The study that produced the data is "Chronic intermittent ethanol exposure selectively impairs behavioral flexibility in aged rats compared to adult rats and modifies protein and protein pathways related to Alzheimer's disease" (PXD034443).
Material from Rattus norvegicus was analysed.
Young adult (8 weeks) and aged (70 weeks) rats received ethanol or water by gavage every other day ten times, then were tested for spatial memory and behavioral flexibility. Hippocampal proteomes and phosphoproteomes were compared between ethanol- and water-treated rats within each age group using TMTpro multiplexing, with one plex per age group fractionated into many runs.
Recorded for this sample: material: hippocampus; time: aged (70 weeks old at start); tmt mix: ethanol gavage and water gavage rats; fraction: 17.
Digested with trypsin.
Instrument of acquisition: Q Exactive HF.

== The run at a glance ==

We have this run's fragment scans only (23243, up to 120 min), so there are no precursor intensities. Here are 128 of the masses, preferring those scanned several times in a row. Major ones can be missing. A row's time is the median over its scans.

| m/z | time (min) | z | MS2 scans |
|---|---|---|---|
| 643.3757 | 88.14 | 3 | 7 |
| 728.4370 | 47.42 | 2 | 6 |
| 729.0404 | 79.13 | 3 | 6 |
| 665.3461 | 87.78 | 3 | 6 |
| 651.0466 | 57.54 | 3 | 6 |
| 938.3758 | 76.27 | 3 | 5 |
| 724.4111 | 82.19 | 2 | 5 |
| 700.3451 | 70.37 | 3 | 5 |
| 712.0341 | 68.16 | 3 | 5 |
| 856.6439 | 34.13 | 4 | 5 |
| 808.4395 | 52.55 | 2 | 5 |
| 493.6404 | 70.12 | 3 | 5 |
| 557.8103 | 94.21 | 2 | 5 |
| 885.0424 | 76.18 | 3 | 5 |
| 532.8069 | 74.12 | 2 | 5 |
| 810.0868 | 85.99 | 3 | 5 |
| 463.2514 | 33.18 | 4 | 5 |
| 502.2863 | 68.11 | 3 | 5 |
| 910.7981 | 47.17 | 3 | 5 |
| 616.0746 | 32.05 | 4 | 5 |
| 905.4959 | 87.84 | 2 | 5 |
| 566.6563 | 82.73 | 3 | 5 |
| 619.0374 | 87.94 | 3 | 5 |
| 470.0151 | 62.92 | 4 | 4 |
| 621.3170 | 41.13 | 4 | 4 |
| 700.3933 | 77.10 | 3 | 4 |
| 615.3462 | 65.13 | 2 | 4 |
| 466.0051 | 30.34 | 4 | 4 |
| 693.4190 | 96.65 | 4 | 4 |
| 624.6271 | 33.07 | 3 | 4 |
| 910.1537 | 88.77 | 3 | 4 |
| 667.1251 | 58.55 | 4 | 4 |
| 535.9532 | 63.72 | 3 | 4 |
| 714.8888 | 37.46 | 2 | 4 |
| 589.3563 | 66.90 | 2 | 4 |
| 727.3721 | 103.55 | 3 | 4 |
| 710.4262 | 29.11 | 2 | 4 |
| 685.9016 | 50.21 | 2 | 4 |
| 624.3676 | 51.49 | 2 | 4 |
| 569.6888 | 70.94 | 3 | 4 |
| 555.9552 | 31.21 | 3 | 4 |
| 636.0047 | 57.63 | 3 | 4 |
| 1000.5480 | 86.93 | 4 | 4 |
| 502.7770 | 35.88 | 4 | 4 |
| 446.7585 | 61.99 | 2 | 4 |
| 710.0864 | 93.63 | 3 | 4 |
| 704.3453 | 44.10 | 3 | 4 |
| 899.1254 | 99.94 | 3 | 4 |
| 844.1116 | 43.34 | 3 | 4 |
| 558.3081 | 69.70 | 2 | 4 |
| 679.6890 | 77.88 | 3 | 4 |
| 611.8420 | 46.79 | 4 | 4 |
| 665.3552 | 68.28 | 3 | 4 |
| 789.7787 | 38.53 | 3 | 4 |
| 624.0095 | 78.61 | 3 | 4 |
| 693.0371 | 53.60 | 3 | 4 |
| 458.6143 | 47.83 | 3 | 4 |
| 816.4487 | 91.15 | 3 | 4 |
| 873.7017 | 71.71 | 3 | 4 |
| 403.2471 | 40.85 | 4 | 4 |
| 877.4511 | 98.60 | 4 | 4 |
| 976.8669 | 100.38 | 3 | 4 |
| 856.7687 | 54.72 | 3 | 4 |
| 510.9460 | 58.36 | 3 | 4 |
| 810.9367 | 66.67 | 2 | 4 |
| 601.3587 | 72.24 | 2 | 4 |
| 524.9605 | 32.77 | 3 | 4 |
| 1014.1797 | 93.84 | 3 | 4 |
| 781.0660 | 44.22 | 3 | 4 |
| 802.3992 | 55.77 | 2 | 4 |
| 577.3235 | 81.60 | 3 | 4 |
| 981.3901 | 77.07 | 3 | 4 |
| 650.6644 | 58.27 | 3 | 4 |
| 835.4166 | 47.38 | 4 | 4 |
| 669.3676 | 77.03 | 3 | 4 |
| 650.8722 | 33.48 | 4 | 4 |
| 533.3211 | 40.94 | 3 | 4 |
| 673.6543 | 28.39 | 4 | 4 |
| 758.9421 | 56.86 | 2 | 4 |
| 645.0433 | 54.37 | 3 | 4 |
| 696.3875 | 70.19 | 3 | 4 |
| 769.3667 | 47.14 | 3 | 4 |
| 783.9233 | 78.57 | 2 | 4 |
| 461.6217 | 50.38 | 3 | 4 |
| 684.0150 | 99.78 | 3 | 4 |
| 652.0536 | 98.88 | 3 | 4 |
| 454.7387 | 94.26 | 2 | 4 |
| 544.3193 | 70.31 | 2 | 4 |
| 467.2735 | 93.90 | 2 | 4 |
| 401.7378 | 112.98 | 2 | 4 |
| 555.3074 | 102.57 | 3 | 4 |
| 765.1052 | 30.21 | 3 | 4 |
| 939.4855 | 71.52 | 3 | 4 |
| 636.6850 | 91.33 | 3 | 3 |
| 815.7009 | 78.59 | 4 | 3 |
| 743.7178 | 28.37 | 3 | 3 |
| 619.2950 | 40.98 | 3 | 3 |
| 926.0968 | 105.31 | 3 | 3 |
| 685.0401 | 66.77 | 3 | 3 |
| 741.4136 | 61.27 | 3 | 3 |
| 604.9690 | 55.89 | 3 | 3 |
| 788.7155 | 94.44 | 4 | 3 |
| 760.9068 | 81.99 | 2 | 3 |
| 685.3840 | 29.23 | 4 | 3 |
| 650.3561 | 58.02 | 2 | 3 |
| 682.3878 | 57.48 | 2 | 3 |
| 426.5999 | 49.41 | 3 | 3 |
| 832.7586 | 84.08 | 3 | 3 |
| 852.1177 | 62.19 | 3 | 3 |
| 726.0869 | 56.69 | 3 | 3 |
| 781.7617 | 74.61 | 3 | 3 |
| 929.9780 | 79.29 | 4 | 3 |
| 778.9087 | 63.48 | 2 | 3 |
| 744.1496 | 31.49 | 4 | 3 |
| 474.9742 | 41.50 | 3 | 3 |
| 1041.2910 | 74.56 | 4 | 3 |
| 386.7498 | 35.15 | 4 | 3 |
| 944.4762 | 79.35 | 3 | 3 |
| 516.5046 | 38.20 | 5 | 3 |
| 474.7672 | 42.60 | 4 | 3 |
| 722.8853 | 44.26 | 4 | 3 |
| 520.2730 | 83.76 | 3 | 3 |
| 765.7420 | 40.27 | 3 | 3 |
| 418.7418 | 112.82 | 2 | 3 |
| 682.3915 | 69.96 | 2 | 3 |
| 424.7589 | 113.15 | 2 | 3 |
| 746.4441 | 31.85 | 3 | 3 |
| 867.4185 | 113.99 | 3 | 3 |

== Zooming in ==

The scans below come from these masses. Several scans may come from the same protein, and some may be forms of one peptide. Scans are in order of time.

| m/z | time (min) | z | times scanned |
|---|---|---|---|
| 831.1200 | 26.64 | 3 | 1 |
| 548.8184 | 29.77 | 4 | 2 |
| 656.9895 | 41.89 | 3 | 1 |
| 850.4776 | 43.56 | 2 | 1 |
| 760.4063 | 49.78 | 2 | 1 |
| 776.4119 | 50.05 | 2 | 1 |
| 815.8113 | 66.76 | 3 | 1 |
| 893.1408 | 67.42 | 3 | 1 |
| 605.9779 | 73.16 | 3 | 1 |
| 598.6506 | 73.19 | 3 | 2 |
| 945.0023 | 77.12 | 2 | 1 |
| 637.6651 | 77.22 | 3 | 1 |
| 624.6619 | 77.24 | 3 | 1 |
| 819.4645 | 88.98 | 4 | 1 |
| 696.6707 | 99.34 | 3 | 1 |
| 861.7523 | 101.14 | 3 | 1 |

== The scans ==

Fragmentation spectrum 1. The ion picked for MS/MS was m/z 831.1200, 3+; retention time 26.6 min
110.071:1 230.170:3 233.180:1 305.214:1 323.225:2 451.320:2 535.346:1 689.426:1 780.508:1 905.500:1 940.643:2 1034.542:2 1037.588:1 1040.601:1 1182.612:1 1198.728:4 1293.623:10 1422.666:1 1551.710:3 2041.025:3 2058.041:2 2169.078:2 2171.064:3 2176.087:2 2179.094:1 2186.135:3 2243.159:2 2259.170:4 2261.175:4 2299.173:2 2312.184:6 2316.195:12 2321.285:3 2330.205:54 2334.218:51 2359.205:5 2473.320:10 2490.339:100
Peptide: [+304.2071]-RVESEESGDEEGK[+304.2071]K[+304.2071] [0.90]
Source protein: Protein phosphatase 1 regulatory subunit 7 (Ppp1r7, Q5HZV9)
Fragment matches: 451.320 (y(1)), 940.643 (y(3)), 535.346 (y(4)++), 1198.728 (y(5)), 689.426 (b(3)), 905.500 (b(5)), 1034.542 (b(6)), 1293.623 (b(9)), 1422.666 (b(10)), 1551.710 (b(11)), 2041.025 (b(13)), 305.214 (whole tag)

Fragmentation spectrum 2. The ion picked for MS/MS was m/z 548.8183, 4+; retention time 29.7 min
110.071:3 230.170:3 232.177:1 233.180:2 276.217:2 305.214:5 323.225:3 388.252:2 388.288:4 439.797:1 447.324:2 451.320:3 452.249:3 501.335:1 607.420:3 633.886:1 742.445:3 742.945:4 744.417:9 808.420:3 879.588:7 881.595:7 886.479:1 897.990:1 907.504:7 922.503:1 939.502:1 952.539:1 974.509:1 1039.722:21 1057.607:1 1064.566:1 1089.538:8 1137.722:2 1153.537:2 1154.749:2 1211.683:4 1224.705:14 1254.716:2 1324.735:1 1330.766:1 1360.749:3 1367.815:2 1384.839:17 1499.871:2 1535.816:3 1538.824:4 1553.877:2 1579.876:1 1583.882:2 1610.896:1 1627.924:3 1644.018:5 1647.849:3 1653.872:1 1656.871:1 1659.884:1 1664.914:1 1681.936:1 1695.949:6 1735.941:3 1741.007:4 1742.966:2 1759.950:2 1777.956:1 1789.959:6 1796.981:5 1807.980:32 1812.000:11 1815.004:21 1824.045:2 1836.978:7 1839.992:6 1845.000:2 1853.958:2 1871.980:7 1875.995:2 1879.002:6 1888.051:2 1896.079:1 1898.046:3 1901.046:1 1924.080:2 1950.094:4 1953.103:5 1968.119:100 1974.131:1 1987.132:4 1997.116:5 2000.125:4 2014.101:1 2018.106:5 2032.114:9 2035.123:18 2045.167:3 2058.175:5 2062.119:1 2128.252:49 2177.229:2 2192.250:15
Peptide: [+304.2071]-M[+15.9949]LQDTEDK[+304.2071]RK[+304.2071] [0.90]
Source protein: Actin-binding protein WASF1 (Wasf1, Q5BJU7)
Fragment matches: 451.320 (y(1)), 607.420 (y(2)), 1039.722 (y(3)), 1154.749 (y(4)), 1384.839 (y(6)), 1499.871 (y(7)), 1627.924 (y(8)), 1741.007 (y(9)), 452.249 (b(1)), 808.420 (b(4)), 1153.537 (b(7)), 1137.722 (y(4)-NH3), 633.886 (y(5)-NH3++), 1367.815 (y(6)-NH3), 1610.896 (y(8)-NH3), 501.335 (b(2)-CH4SO), 744.417 (b(4)-CH4SO), 974.509 (b(6)-CH4SO), 1089.538 (b(7)-CH4SO), 2192.250 (precursor), 305.214 (whole tag)

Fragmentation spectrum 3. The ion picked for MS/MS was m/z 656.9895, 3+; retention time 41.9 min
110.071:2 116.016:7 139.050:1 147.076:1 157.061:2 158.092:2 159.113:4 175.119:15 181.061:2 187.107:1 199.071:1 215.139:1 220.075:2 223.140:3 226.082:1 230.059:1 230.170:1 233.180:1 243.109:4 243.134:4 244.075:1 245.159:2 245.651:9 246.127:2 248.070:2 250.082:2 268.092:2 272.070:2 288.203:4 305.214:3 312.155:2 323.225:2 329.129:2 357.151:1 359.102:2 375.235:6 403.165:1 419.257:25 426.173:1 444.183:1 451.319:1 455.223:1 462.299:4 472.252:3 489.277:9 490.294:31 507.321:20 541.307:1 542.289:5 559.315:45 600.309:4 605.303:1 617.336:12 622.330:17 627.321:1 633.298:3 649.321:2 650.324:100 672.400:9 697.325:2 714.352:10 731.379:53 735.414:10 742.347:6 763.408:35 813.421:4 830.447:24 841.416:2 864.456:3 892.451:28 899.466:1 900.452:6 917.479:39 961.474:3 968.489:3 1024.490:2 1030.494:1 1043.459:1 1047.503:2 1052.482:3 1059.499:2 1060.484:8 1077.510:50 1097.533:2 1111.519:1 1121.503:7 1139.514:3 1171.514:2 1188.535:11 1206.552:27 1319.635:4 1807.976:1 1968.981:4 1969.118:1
Peptide: [+304.2071]-NAC[+57.0215]IEC[+57.0215]SVNQNSIR [0.99]
Source protein: Ataxin-10 (Atxn10, Q9ER24)
Fragment matches: 175.119 (y(1)), 288.203 (y(2)), 375.235 (y(3)), 489.277 (y(4)), 617.336 (y(5)), 731.379 (y(6)), 830.447 (y(7)), 917.479 (y(8)), 1077.510 (y(9)), 1206.552 (y(10)), 1319.635 (y(11)), 419.257 (b(1)), 490.294 (b(2)), 650.324 (b(3)), 763.408 (b(4)), 892.451 (b(5)), 1052.482 (b(6)), 1139.514 (b(7)), 158.092 (y(1)-NH3), 472.252 (y(4)-NH3), 600.309 (y(5)-NH3), 714.352 (y(6)-NH3), 813.421 (y(7)-NH3), 899.466 (y(8)-H2O), 900.452 (y(8)-NH3), 1059.499 (y(9)-H2O), 1060.484 (y(9)-NH3), 1188.535 (y(10)-H2O), 633.298 (b(3)-NH3), 1121.503 (b(7)-H2O), 462.299 (a(2)), 622.330 (a(3)), 735.414 (a(4)), 864.456 (a(5)), 1024.490 (a(6)), 1111.519 (a(7)), 159.113 (internal SV-CO), 187.107 (internal SV), 215.139 (internal IE-CO), 220.075 (internal C[+57.0215]S-CO), 230.059 (internal C[+57.0215]S-H2O), 243.109 (internal NQ), 243.134 (internal IE), 248.070 (internal C[+57.0215]S), 357.151 (internal NQN), 403.165 (internal C[+57.0215]IE), 444.183 (internal NQNS), 305.214 (whole tag)

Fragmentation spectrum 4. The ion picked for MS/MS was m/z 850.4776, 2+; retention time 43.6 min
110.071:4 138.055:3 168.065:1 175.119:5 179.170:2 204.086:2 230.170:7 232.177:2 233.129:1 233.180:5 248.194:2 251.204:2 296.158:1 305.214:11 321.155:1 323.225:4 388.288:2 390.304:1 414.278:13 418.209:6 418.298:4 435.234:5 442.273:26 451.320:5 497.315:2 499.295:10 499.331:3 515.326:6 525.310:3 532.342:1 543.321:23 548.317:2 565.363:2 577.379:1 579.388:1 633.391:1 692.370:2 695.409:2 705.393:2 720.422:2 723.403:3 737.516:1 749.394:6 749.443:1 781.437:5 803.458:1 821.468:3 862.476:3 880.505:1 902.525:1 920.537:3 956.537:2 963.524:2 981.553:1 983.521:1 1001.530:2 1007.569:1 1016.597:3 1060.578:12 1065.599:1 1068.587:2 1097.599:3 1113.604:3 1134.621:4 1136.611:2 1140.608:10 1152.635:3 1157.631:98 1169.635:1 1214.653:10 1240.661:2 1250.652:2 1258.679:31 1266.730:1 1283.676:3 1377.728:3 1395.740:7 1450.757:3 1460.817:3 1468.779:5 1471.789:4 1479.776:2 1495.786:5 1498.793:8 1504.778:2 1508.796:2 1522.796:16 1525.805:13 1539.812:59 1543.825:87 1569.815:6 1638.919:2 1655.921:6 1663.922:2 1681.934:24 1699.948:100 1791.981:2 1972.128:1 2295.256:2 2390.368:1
Peptide: [+304.2071]-HTPPTIGGSLPYR [0.99]
Source protein: Abl-interactor 2 (Abi2, A0ABK0L5F0)
Fragment matches: 175.119 (y(1)), 435.234 (y(3)), 548.317 (y(4)), 692.370 (y(6)), 749.394 (y(7)), 862.476 (y(8)), 963.524 (y(9)), 1060.578 (y(10)), 1157.631 (y(11)), 1258.679 (y(12)), 442.273 (b(1)), 543.321 (b(2)), 1065.599 (b(8)), 1152.635 (b(9)), 321.155 (y(2)-NH3), 418.209 (y(3)-NH3), 1140.608 (y(11)-NH3), 1240.661 (y(12)-H2O), 525.310 (b(2)-H2O), 1134.621 (b(9)-H2O), 414.278 (a(1)), 515.326 (a(2)), 1699.948 (precursor), 296.158 (internal TPP), 110.071 (imm(H)), 305.214 (whole tag)

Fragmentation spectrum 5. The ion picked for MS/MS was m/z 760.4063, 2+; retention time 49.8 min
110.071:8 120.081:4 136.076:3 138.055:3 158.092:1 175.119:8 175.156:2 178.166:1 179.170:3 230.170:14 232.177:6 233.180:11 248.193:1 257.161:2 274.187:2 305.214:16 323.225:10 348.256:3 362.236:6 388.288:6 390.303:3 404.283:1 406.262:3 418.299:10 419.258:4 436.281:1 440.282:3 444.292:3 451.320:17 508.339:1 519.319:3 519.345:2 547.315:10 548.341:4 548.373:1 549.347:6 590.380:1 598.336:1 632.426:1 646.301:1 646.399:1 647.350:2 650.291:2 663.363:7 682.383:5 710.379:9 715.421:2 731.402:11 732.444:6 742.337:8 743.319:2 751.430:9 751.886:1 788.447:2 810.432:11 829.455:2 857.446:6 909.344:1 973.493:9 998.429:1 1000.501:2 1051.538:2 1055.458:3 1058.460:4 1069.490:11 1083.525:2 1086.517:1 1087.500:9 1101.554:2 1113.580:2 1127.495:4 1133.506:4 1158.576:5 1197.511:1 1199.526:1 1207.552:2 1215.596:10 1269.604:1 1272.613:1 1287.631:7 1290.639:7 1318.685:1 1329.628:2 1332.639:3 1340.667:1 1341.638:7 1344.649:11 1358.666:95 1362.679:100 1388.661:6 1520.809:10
Peptide: [+304.2071]-GGQYFN[-17.0265]DK[+304.2071] [0.75]
Source protein: Synaptic vesicle glycoprotein 2A (Sv2a, Q02563), if the peptide is right
Fragment matches: 451.320 (y(1)), 663.363 (y(3)), 810.432 (y(4)), 973.493 (y(5)), 1101.554 (y(6)), 1158.576 (y(7)), 362.236 (b(1)), 419.258 (b(2)), 547.315 (b(3)), 710.379 (b(4)), 857.446 (b(5)), 1069.490 (b(7)), 548.341 (y(2)-H2O), 519.319 (a(3)), 682.383 (a(4)), 829.455 (a(5)), 751.886 (precursor-NH3++), 120.081 (imm(F)), 136.076 (imm(Y)), 305.214 (whole tag)

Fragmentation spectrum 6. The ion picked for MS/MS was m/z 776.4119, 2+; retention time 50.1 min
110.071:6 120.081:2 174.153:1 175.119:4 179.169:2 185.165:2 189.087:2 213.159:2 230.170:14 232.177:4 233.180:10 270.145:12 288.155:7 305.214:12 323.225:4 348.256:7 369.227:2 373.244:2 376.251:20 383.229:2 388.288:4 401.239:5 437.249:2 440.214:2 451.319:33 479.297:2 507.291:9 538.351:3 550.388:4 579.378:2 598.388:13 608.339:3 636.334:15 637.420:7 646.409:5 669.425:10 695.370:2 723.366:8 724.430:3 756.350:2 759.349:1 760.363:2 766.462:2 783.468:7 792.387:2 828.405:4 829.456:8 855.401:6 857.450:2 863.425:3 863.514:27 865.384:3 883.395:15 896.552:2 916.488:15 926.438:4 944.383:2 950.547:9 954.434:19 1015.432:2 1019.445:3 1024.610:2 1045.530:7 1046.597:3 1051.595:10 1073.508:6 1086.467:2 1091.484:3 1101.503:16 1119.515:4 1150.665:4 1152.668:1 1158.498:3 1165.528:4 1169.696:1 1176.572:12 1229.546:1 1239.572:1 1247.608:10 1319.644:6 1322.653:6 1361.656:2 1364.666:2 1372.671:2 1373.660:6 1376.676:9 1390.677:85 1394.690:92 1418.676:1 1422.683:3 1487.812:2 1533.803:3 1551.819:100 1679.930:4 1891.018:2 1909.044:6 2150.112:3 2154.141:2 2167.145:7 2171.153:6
Peptide: [+304.2071]-AMESC[+57.0215]AFK[+304.2071] [0.99]
Source protein: Mitochondrial import inner membrane translocase subunit Tim22 (Timm22, Q9JKW1)
Fragment matches: 451.319 (y(1)), 598.388 (y(2)), 669.425 (y(3)), 829.456 (y(4)), 916.488 (y(5)), 1045.530 (y(6)), 1176.572 (y(7)), 376.251 (b(1)), 507.291 (b(2)), 636.334 (b(3)), 723.366 (b(4)), 883.395 (b(5)), 954.434 (b(6)), 1101.503 (b(7)), 865.384 (b(5)-H2O), 348.256 (a(1)), 479.297 (a(2)), 608.339 (a(3)), 695.370 (a(4)), 855.401 (a(5)), 926.438 (a(6)), 1073.508 (a(7)), 1551.819 (precursor), 120.081 (imm(F)), 305.214 (whole tag)

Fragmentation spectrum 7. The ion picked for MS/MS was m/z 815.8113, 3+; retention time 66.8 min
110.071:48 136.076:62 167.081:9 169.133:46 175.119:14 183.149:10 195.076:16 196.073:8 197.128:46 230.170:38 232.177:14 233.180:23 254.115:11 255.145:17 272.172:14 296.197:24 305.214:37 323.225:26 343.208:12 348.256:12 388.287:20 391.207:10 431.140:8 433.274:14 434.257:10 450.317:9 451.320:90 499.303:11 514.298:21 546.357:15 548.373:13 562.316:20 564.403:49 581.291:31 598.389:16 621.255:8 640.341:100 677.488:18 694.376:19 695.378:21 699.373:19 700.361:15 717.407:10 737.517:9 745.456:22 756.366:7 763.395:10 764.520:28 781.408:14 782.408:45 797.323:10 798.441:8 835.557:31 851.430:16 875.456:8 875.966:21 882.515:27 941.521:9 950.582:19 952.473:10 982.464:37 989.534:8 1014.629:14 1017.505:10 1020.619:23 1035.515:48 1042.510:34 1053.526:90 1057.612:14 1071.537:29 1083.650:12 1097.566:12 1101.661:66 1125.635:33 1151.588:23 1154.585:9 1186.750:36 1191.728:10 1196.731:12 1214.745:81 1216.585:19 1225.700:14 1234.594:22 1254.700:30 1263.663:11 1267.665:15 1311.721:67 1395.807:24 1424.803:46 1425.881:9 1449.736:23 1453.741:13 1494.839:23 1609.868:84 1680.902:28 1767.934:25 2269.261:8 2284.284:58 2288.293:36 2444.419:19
Peptide: [+304.2071]-K[+304.2071]MEEQGLADASLLK[+304.2071] [0.99]
Source protein: Ataxin-10 (Atxn10, Q9ER24)
Fragment matches: 451.320 (y(1)), 564.403 (y(2)), 677.488 (y(3)), 764.520 (y(4)), 835.557 (y(5)), 950.582 (y(6)), 1191.728 (y(9)), 737.517 (b(1)), 499.303 (b(3)++), 1254.700 (b(5)), 1311.721 (b(6)), 1424.803 (b(7)), 941.521 (b(12)++), 875.966 (b(11)-H2O++), 305.214 (whole tag)

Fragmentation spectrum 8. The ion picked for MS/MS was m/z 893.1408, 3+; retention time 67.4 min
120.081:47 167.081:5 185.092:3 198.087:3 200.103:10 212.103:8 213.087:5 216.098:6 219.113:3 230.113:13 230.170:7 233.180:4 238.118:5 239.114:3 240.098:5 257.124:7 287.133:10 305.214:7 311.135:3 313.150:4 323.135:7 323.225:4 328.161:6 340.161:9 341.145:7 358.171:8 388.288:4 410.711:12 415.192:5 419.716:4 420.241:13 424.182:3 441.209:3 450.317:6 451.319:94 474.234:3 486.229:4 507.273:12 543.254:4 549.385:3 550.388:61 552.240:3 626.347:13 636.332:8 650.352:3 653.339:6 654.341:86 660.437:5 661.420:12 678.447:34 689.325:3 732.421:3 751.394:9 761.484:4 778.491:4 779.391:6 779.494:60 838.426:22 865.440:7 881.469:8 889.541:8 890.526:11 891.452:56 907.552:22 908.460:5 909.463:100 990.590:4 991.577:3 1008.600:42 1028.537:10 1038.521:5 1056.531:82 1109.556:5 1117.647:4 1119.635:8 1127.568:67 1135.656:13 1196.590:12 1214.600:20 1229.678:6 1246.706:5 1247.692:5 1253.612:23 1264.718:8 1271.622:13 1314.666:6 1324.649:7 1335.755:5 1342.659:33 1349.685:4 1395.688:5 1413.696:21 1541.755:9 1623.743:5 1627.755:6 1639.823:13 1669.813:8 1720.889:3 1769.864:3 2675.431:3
Peptide: [+304.2071]-DSFPSAFASGAAQQTQTQVK[+304.2071] [0.99]
Source protein: Synergin gamma (Synrg, Q9JKC9)
Fragment matches: 451.319 (y(1)), 550.388 (y(2)), 678.447 (y(3)), 779.494 (y(4)), 907.552 (y(5)), 1008.600 (y(6)), 1264.718 (y(8)), 1335.755 (y(9)), 420.241 (b(1)), 507.273 (b(2)), 654.341 (b(3)), 751.394 (b(4)), 838.426 (b(5)), 909.463 (b(6)), 1056.531 (b(7)), 1127.568 (b(8)), 1214.600 (b(9)), 1271.622 (b(10)), 1342.659 (b(11)), 1413.696 (b(12)), 1541.755 (b(13)), 1669.813 (b(14)), 660.437 (y(3)-H2O), 661.420 (y(3)-NH3), 761.484 (y(4)-H2O), 889.541 (y(5)-H2O), 890.526 (y(5)-NH3), 990.590 (y(6)-H2O), 991.577 (y(6)-NH3), 1119.635 (y(7)-NH3), 1246.706 (y(8)-H2O), 1247.692 (y(8)-NH3), 636.332 (b(3)-H2O), 891.452 (b(6)-H2O), 1038.521 (b(7)-H2O), 1109.556 (b(8)-H2O), 1196.590 (b(9)-H2O), 1253.612 (b(10)-H2O), 1324.649 (b(11)-H2O), 1395.688 (b(12)-H2O), 626.347 (a(3)), 881.469 (a(6)), 1028.537 (a(7)), 1314.666 (a(11)), 167.081 (internal PS-H2O), 185.092 (internal PS), 198.087 (internal ASG-H2O), 200.103 (internal AQ), 212.103 (internal QT-H2O), 216.098 (internal ASG), 219.113 (internal AF), 230.113 (internal QT), 257.124 (internal QQ), 287.133 (internal ASGA), 328.161 (internal AQQ), 340.161 (internal QQT-H2O), 358.171 (internal QQT), 474.234 (internal PSAFA), 486.229 (internal QQTQ), 120.081 (imm(F)), 305.214 (whole tag)

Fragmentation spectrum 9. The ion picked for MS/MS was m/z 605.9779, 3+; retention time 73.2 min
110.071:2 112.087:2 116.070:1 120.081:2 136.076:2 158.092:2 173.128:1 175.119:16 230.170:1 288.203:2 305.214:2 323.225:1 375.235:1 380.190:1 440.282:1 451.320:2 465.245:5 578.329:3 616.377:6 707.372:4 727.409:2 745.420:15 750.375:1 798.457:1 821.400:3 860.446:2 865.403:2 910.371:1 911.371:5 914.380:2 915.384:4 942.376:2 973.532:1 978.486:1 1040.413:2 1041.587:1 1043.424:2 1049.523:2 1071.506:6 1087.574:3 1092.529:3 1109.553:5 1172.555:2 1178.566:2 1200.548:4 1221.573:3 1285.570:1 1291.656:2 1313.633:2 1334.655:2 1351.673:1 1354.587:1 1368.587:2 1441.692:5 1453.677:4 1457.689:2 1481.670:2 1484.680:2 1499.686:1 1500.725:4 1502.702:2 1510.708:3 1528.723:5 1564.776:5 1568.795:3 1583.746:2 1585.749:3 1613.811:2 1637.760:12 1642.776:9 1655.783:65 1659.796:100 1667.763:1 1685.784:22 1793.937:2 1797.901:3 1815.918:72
Peptide: [+304.2071]-C[+57.0215]IENLDELQSLR + a sodium ion in place of a proton (+21.982 Da) (site open) [0.90]
Source protein: Protein phosphatase 1 regulatory subunit 7 (Ppp1r7, Q5HZV9)
Fragment matches: 175.119 (y(1)), 288.203 (y(2)), 375.235 (y(3)), 616.377 (y(5)), 745.420 (y(6)), 860.446 (y(7)), 973.532 (y(8)), 1087.574 (y(9)), 1351.673 (y(11)), 465.245 (b(1)), 578.329 (b(2)), 1071.506 (b(6)), 1200.548 (b(7)), 1313.633 (b(8)), 1441.692 (b(9)), 1528.723 (b(10)), 158.092 (y(1)-NH3), 727.409 (y(6)-H2O), 1221.573 (y(10)-NH3), 1334.655 (y(11)-NH3), 1510.708 (b(10)-H2O), 1172.555 (a(7)), 1500.725 (a(10)), 1815.918 (precursor), 112.087 (imm(R-NH3)), 305.214 (whole tag)

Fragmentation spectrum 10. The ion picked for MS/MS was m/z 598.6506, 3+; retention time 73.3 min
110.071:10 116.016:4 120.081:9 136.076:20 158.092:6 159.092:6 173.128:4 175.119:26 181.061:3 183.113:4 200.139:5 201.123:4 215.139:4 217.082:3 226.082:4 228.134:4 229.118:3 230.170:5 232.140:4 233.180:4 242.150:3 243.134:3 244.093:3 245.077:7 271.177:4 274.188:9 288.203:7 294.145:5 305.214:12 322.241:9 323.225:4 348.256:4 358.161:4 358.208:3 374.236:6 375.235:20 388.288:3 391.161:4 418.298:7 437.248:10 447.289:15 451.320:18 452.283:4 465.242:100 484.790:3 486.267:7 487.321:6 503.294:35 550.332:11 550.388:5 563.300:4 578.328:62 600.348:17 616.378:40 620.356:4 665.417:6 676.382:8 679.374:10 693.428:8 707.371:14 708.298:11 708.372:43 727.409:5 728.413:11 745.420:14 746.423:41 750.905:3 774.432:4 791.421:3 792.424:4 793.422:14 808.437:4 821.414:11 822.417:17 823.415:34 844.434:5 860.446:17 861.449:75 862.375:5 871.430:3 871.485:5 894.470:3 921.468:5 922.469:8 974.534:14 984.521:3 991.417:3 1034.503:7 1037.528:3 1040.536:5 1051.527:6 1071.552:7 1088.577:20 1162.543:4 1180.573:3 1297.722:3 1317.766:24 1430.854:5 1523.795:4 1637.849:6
Against scan 9, this peptide measures about 21.98 Da lighter. Shared peaks include that scan's b(1), b(2), y(1), y(2), y(3), y(5), y(6) and y(7).
Peptide: [+304.2071]-C[+57.0215]IENLDELQSLR [0.99]
Source protein: Protein phosphatase 1 regulatory subunit 7 (Ppp1r7, Q5HZV9)
Fragment matches: 175.119 (y(1)), 288.203 (y(2)), 375.235 (y(3)), 503.294 (y(4)), 616.378 (y(5)), 745.420 (y(6)), 860.446 (y(7)), 465.242 (b(1)), 578.328 (b(2)), 707.371 (b(3)), 821.414 (b(4)), 158.092 (y(1)-NH3), 271.177 (y(2)-NH3), 358.208 (y(3)-NH3), 486.267 (y(4)-NH3), 727.409 (y(6)-H2O), 437.248 (a(1)), 550.332 (a(2)), 679.374 (a(3)), 793.422 (a(4)), 358.161 (internal LDE), 305.214 (whole tag)

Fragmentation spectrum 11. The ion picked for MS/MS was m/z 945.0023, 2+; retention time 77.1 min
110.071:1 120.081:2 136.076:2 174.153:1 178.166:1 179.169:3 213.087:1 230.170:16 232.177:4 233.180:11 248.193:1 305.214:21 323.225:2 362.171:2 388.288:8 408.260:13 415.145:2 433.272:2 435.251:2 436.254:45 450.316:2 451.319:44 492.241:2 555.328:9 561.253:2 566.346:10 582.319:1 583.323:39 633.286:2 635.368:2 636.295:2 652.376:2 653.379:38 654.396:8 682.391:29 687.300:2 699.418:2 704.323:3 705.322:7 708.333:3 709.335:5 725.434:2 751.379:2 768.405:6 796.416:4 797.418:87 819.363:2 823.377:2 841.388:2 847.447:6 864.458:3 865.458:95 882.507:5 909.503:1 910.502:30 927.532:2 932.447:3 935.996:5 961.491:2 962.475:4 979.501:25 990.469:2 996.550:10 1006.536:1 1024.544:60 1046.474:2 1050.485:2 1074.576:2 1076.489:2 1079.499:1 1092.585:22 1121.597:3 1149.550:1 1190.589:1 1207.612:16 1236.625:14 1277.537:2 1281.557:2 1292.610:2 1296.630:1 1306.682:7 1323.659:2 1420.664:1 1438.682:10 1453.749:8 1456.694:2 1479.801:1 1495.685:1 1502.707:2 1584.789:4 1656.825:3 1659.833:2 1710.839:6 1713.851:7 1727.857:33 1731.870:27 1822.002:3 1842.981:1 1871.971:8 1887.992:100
Peptide: [+304.2071]-MFVDLNPDSDK[+304.2071] [0.99]
Source protein: Guanine nucleotide-binding protein G(q) subunit alpha (Gnaq, P82471) (or a close relative)
Fragment matches: 451.319 (y(1)), 566.346 (y(2)), 653.379 (y(3)), 768.405 (y(4)), 865.458 (y(5)), 979.501 (y(6)), 1092.585 (y(7)), 1207.612 (y(8)), 1306.682 (y(9)), 1453.749 (y(10)), 436.254 (b(1)), 583.323 (b(2)), 682.391 (b(3)), 797.418 (b(4)), 910.502 (b(5)), 1024.544 (b(6)), 1121.597 (b(7)), 1236.625 (b(8)), 1323.659 (b(9)), 1438.682 (b(10)), 635.368 (y(3)-H2O), 751.379 (y(4)-NH3), 847.447 (y(5)-H2O), 961.491 (y(6)-H2O), 962.475 (y(6)-NH3), 1074.576 (y(7)-H2O), 1190.589 (y(8)-NH3), 1006.536 (b(6)-H2O), 1420.664 (b(10)-H2O), 408.260 (a(1)), 555.328 (a(2)), 654.396 (a(3)), 882.507 (a(5)), 996.550 (a(6)), 935.996 (precursor-H2O++), 213.087 (internal PD), 362.171 (internal FVD), 415.145 (internal PDSD), 120.081 (imm(F)), 305.214 (whole tag)

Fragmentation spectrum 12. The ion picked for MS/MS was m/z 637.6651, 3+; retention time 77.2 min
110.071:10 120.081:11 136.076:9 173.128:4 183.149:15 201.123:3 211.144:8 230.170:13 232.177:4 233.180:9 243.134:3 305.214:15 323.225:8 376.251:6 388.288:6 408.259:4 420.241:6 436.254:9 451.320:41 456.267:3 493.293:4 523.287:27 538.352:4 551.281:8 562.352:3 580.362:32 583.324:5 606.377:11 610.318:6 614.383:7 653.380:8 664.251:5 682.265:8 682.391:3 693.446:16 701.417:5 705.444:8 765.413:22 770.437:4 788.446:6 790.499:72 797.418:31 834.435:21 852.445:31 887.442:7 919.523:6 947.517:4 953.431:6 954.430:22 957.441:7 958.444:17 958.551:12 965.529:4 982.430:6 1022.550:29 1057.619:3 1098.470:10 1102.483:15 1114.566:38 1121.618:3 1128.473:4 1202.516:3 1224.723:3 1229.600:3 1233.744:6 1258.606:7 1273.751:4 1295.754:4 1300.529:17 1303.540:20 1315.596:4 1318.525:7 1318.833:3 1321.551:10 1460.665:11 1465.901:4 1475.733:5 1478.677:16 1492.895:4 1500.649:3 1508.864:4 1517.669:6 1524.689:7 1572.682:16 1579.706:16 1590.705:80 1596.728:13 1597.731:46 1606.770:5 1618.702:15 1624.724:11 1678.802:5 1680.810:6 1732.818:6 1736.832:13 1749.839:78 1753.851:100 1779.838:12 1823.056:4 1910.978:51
Peptide: [+304.2071]-MFVDLNPDSDK[+304.2071] and a sodium ion in place of a proton (+21.982 Da), position not fixed by the fragments [0.40]
Source protein: Guanine nucleotide-binding protein G(q) subunit alpha (Gnaq, P82471) (or a close relative), if the peptide is right
Fragment matches: 451.320 (y(1)), 653.380 (y(3)), 887.442 (y(5)), 1114.566 (y(7)), 1229.600 (y(8)), 1475.733 (y(10)), 436.254 (b(1)), 583.324 (b(2)), 682.391 (b(3)), 797.418 (b(4)), 1258.606 (b(8)), 1460.665 (b(10)), 408.259 (a(1)), 1910.978 (precursor), 120.081 (imm(F)), 305.214 (whole tag)

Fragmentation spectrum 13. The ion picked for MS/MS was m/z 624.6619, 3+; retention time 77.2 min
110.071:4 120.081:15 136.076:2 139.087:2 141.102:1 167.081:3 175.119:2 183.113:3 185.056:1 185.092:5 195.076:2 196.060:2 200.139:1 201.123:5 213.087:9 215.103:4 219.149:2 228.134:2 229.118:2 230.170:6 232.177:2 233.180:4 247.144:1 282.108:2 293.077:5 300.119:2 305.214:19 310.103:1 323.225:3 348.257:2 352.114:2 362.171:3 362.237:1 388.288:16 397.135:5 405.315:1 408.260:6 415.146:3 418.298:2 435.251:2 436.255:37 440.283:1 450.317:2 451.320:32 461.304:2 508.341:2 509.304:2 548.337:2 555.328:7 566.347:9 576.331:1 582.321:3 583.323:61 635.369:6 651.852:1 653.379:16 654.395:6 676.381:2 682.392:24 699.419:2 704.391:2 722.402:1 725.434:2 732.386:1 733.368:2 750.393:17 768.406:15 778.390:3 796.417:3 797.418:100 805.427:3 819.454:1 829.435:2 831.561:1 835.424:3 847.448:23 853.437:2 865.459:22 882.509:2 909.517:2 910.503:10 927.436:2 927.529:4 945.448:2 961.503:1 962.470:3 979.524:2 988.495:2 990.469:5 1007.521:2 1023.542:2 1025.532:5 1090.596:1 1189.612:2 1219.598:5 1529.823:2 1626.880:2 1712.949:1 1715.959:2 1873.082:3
Against scan 11, the neutral mass is about 17.03 Da lighter. The peaks in common include scan 11's b(3), b(4), b(5), y(1), y(2), y(3), y(4) and y(5). Shifted by that mass: that scan's b(6) to 1007.521, b(8) to 1219.598, y(6) to 962.470.
Peptide: [+304.2071]-MFVDLN[-17.0265]PDSDK[+304.2071] [0.90]
Source protein: Guanine nucleotide-binding protein G(q) subunit alpha (Gnaq, P82471) (or a close relative)
Fragment matches: 451.320 (y(1)), 566.347 (y(2)), 653.379 (y(3)), 768.406 (y(4)), 865.459 (y(5)), 962.470 (y(6)), 436.255 (b(1)), 583.323 (b(2)), 682.392 (b(3)), 797.418 (b(4)), 910.503 (b(5)), 1007.521 (b(6)), 1219.598 (b(8)), 548.337 (y(2)-H2O), 635.369 (y(3)-H2O), 750.393 (y(4)-H2O), 847.448 (y(5)-H2O), 945.448 (y(6)-NH3), 408.260 (a(1)), 555.328 (a(2)), 654.395 (a(3)), 882.509 (a(5)), 979.524 (a(6)), 167.081 (internal N[-17.0265]P-CO), 185.092 (internal PD-CO), 195.076 (internal N[-17.0265]P), 201.123 (internal DL-CO), 213.087 (internal PD), 215.103 (internal VD), 219.149 (internal FV-CO), 229.118 (internal DL), 247.144 (internal FV), 282.108 (internal PDS-H2O), 300.119 (internal PDS), 310.103 (internal N[-17.0265]PD), 362.171 (internal FVD), 397.135 (internal N[-17.0265]PDS), 415.146 (internal PDSD), 120.081 (imm(F)), 305.214 (whole tag)

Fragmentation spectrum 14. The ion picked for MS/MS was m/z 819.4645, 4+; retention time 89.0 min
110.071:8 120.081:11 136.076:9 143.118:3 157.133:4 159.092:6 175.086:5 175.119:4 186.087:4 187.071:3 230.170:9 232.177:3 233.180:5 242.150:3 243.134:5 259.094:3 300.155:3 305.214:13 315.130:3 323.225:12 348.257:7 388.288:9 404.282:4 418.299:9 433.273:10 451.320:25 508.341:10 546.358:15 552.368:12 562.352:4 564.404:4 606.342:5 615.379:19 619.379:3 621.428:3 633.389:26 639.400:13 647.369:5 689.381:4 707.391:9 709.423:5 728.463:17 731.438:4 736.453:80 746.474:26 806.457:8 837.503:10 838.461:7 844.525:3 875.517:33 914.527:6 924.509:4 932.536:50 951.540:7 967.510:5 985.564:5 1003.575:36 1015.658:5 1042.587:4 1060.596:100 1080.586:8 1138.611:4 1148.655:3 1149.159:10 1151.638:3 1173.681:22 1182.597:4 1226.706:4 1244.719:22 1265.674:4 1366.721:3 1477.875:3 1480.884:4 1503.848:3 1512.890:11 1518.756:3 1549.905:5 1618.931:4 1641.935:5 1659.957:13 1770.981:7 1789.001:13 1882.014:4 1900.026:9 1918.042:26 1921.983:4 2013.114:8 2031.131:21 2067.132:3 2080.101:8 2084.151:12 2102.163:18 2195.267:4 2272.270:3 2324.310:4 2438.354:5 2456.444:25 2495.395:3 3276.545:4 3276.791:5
Peptide: [+304.2071]-QLSLEGAGLAIEEFK[+304.2071]ENTPSTK[+304.2071] [0.99]
Source protein: Synergin gamma (Synrg, Q9JKC9)
Fragment matches: 451.320 (y(1)), 552.368 (y(2)), 639.400 (y(3)), 736.453 (y(4)), 837.503 (y(5)), 951.540 (y(6)), 1080.586 (y(7)), 1512.890 (y(8)), 1659.957 (y(9)), 1789.001 (y(10)), 1918.042 (y(11)), 2031.131 (y(12)), 2102.163 (y(13)), 2272.270 (y(15)), 433.273 (b(1)), 546.358 (b(2)), 633.389 (b(3)), 746.474 (b(4)), 875.517 (b(5)), 932.536 (b(6)), 1003.575 (b(7)), 1060.596 (b(8)), 1173.681 (b(9)), 1244.719 (b(10)), 2195.267 (b(15)), 2324.310 (b(16)), 2438.354 (b(17)), 1641.935 (y(9)-H2O), 1770.981 (y(10)-H2O), 1900.026 (y(11)-H2O), 2013.114 (y(12)-H2O), 2084.151 (y(13)-H2O), 615.379 (b(3)-H2O), 728.463 (b(4)-H2O), 914.527 (b(6)-H2O), 985.564 (b(7)-H2O), 1042.587 (b(8)-H2O), 1226.706 (b(10)-H2O), 186.087 (internal GAG), 187.071 (internal EG), 242.150 (internal AGL), 243.134 (internal LE), 259.094 (internal EE), 300.155 (internal LEG), 315.130 (internal EGAG), 562.352 (internal K[+304.2071]E), 709.423 (internal EFK[+304.2071]), 838.461 (internal EEFK[+304.2071]), 120.081 (imm(F)), 305.214 (whole tag)

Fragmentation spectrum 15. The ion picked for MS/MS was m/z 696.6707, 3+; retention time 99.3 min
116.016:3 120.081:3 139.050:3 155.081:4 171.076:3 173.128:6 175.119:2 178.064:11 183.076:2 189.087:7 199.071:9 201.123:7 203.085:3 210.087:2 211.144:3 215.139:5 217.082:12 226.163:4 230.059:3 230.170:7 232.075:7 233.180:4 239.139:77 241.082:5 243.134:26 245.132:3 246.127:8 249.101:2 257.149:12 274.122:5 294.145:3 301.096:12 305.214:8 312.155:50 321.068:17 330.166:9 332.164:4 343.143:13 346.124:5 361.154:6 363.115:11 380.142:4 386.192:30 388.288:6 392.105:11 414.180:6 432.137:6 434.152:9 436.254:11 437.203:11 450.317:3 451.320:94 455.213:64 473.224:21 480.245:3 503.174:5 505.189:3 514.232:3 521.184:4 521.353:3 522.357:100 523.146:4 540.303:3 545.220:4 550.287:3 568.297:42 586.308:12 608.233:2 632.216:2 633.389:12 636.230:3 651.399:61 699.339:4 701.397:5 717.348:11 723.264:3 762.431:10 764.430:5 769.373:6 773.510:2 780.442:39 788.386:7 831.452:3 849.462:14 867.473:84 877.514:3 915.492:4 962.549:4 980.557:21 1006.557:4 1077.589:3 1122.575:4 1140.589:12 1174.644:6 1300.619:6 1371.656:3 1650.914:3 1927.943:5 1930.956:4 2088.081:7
Peptide: [+42.0106]-TLESIMAC[+57.0215]C[+57.0215]LSEEAK[+304.2071] [0.99]
Source protein: Guanine nucleotide-binding protein G(q) subunit alpha (Gnaq, P82471)
Fragment matches: 451.320 (y(1)), 226.163 (y(1)++), 522.357 (y(2)), 651.399 (y(3)), 780.442 (y(4)), 867.473 (y(5)), 980.557 (y(6)), 1140.589 (y(7)), 1300.619 (y(8)), 1371.656 (y(9)), 257.149 (b(2)), 386.192 (b(3)), 473.224 (b(4)), 586.308 (b(5)), 717.348 (b(6)), 788.386 (b(7)), 633.389 (y(3)-H2O), 762.431 (y(4)-H2O), 849.462 (y(5)-H2O), 962.549 (y(6)-H2O), 1122.575 (y(7)-H2O), 239.139 (b(2)-H2O), 455.213 (b(4)-H2O), 568.297 (b(5)-H2O), 699.339 (b(6)-H2O), 173.128 (internal SI-CO), 189.087 (internal ES-CO), 199.071 (internal ES-H2O), 201.123 (internal SI), 203.085 (internal MA), 215.139 (internal LE-CO), 217.082 (internal ES), 232.075 (internal AC[+57.0215]), 243.134 (internal LE), 245.132 (internal IM), 246.127 (internal C[+57.0215]L-CO), 274.122 (internal C[+57.0215]L), 312.155 (internal LES-H2O), 321.068 (internal C[+57.0215]C[+57.0215]), 330.166 (internal LES), 332.164 (internal SIM), 343.143 (internal C[+57.0215]LS-H2O), 346.124 (internal SEE), 361.154 (internal C[+57.0215]LS), 363.115 (internal MAC[+57.0215]), 392.105 (internal AC[+57.0215]C[+57.0215]), 434.152 (internal C[+57.0215]C[+57.0215]L), 505.189 (internal AC[+57.0215]C[+57.0215]L), 521.184 (internal C[+57.0215]C[+57.0215]LS), 523.146 (internal MAC[+57.0215]C[+57.0215]), 305.214 (whole tag)
Likely co-fragmented peptide: [+304.2071]-MPPAVDPAELFVLTER/3 at m/z 697.05, with 175.119 (y(1)), 701.397 (b(4)), 764.430 (y(6)), 877.514 (y(7)), 915.492 (b(6)), 1006.557 (y(8)), 1077.589 (y(9)), 1174.644 (y(10))

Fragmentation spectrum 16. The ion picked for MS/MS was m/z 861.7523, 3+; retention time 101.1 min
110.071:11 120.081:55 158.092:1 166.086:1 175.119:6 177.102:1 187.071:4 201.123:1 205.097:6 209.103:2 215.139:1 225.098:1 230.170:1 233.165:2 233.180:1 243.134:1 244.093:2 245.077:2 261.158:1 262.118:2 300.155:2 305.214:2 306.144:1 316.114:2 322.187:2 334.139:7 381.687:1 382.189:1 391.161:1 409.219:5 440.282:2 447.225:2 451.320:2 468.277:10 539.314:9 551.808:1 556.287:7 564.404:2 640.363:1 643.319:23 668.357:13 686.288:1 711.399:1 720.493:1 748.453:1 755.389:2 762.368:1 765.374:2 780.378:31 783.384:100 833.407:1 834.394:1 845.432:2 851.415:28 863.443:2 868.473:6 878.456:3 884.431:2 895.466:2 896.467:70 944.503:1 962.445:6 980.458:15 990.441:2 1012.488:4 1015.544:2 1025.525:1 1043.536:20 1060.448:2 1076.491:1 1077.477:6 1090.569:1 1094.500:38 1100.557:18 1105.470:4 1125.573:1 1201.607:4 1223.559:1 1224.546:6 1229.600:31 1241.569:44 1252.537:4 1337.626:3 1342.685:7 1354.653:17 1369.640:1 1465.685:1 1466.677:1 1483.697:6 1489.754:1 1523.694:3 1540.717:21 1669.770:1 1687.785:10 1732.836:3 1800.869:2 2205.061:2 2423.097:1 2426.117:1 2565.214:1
Peptide: [+304.2071]-YAEDIFGELFNEAHSFSFR [0.99]
Source protein: Actin-binding protein WASF1 (Wasf1, Q5BJU7)
Fragment matches: 175.119 (y(1)), 322.187 (y(2)), 409.219 (y(3)), 556.287 (y(4)), 643.319 (y(5)), 780.378 (y(6)), 851.415 (y(7)), 980.458 (y(8)), 1094.500 (y(9)), 1241.569 (y(10)), 1354.653 (y(11)), 1483.697 (y(12)), 1540.717 (y(13)), 1687.785 (y(14)), 1800.869 (y(15)), 468.277 (b(1)), 539.314 (b(2)), 668.357 (b(3)), 783.384 (b(4)), 896.467 (b(5)), 1043.536 (b(6)), 1100.557 (b(7)), 1229.600 (b(8)), 1342.685 (b(9)), 1489.754 (b(10)), 1732.836 (b(12)), 158.092 (y(1)-NH3), 762.368 (y(6)-H2O), 381.687 (y(6)-H2O++), 833.407 (y(7)-H2O), 834.394 (y(7)-NH3), 962.445 (y(8)-H2O), 1076.491 (y(9)-H2O), 1077.477 (y(9)-NH3), 1223.559 (y(10)-H2O), 1224.546 (y(10)-NH3), 1337.626 (y(11)-NH3), 1465.685 (y(12)-H2O), 1466.677 (y(12)-NH3), 1523.694 (y(13)-NH3), 1669.770 (y(14)-H2O), 765.374 (b(4)-H2O), 878.456 (b(5)-H2O), 1025.525 (b(6)-H2O), 440.282 (a(1)), 640.363 (a(3)), 755.389 (a(4)), 868.473 (a(5)), 1015.544 (a(6)), 1201.607 (a(8)), 177.102 (internal FG-CO), 187.071 (internal GE), 205.097 (internal FG), 209.103 (internal AH), 215.139 (internal EL-CO), 225.098 (internal HS), 233.165 (internal IF-CO), 243.134 (internal EL), 244.093 (internal NE), 245.077 (internal ED), 261.158 (internal IF), 262.118 (internal FN), 300.155 (internal GEL), 316.114 (internal AED), 334.139 (internal FGE), 391.161 (internal FNE), 447.225 (internal IFGE), 110.071 (imm(H)), 120.081 (imm(F)), 305.214 (whole tag)

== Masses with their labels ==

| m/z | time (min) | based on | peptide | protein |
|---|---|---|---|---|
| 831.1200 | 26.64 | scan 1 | [+304.2071]-RVESEESGDEEGK[+304.2071]K[+304.2071] | Ppp1r7 |
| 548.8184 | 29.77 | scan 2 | [+304.2071]-M[+15.9949]LQDTEDK[+304.2071]RK[+304.2071] | Wasf1 |
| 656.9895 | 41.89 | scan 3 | [+304.2071]-NAC[+57.0215]IEC[+57.0215]SVNQNSIR | Atxn10 |
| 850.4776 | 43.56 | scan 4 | [+304.2071]-HTPPTIGGSLPYR | Abi2 |
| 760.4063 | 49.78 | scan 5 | [+304.2071]-GGQYFN[-17.0265]DK[+304.2071] (uncertain) | Sv2a, if the peptide is right |
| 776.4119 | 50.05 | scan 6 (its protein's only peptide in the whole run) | [+304.2071]-AMESC[+57.0215]AFK[+304.2071] | Timm22 (rests on one peptide) |
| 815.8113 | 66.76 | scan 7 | [+304.2071]-K[+304.2071]MEEQGLADASLLK[+304.2071] | Atxn10 |
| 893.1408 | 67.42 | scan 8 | [+304.2071]-DSFPSAFASGAAQQTQTQVK[+304.2071] | Synrg |
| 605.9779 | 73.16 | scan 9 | [+304.2071]-C[+57.0215]IENLDELQSLR plus a sodium ion in place of a proton (+21.982 Da), site not determined | Ppp1r7 |
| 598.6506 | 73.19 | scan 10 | [+304.2071]-C[+57.0215]IENLDELQSLR | Ppp1r7 |
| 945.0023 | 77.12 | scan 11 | [+304.2071]-MFVDLNPDSDK[+304.2071] | Gnaq (or a close relative) |
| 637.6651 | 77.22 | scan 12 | [+304.2071]-MFVDLNPDSDK[+304.2071] with a sodium ion in place of a proton (+21.982 Da); the site is not settled (only a guess) | Gnaq (or a close relative), if the peptide is right |
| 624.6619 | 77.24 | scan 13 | [+304.2071]-MFVDLN[-17.0265]PDSDK[+304.2071] | Gnaq (or a close relative) |
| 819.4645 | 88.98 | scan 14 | [+304.2071]-QLSLEGAGLAIEEFK[+304.2071]ENTPSTK[+304.2071] | Synrg |
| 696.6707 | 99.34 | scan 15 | [+42.0106]-TLESIMAC[+57.0215]C[+57.0215]LSEEAK[+304.2071] | Gnaq |
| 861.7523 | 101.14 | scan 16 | [+304.2071]-YAEDIFGELFNEAHSFSFR | Wasf1 |

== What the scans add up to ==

- Scans 1, 9 and 10: 2 peptides of Protein phosphatase 1 regulatory subunit 7 (Ppp1r7, Q5HZV9). These scans cover residues 21-34 and 112-123 of its 360 residues.
- Scans 2 and 16: 2 peptides of Actin-binding protein WASF1 (Wasf1, Q5BJU7). These scans cover residues 47-65 and 165-174 of its 559 residues.
- Scans 3 and 7: 2 peptides of Ataxin-10 (Atxn10, Q9ER24). These scans cover residues 90-103 and 438-451 of its 475 residues.
- Scans 8 and 14: 2 peptides of Synergin gamma (Synrg, Q9JKC9). These scans cover residues 684-703 and 842-863 of its 1329 residues.
- Scans 11, 13 and 15: 2 peptides of Guanine nucleotide-binding protein G(q) subunit alpha (Gnaq, P82471). These scans cover residues 2-16 and 312-322 of its 359 residues. 1 of the peptides could also come from a close relative. Scan 12 may belong here too.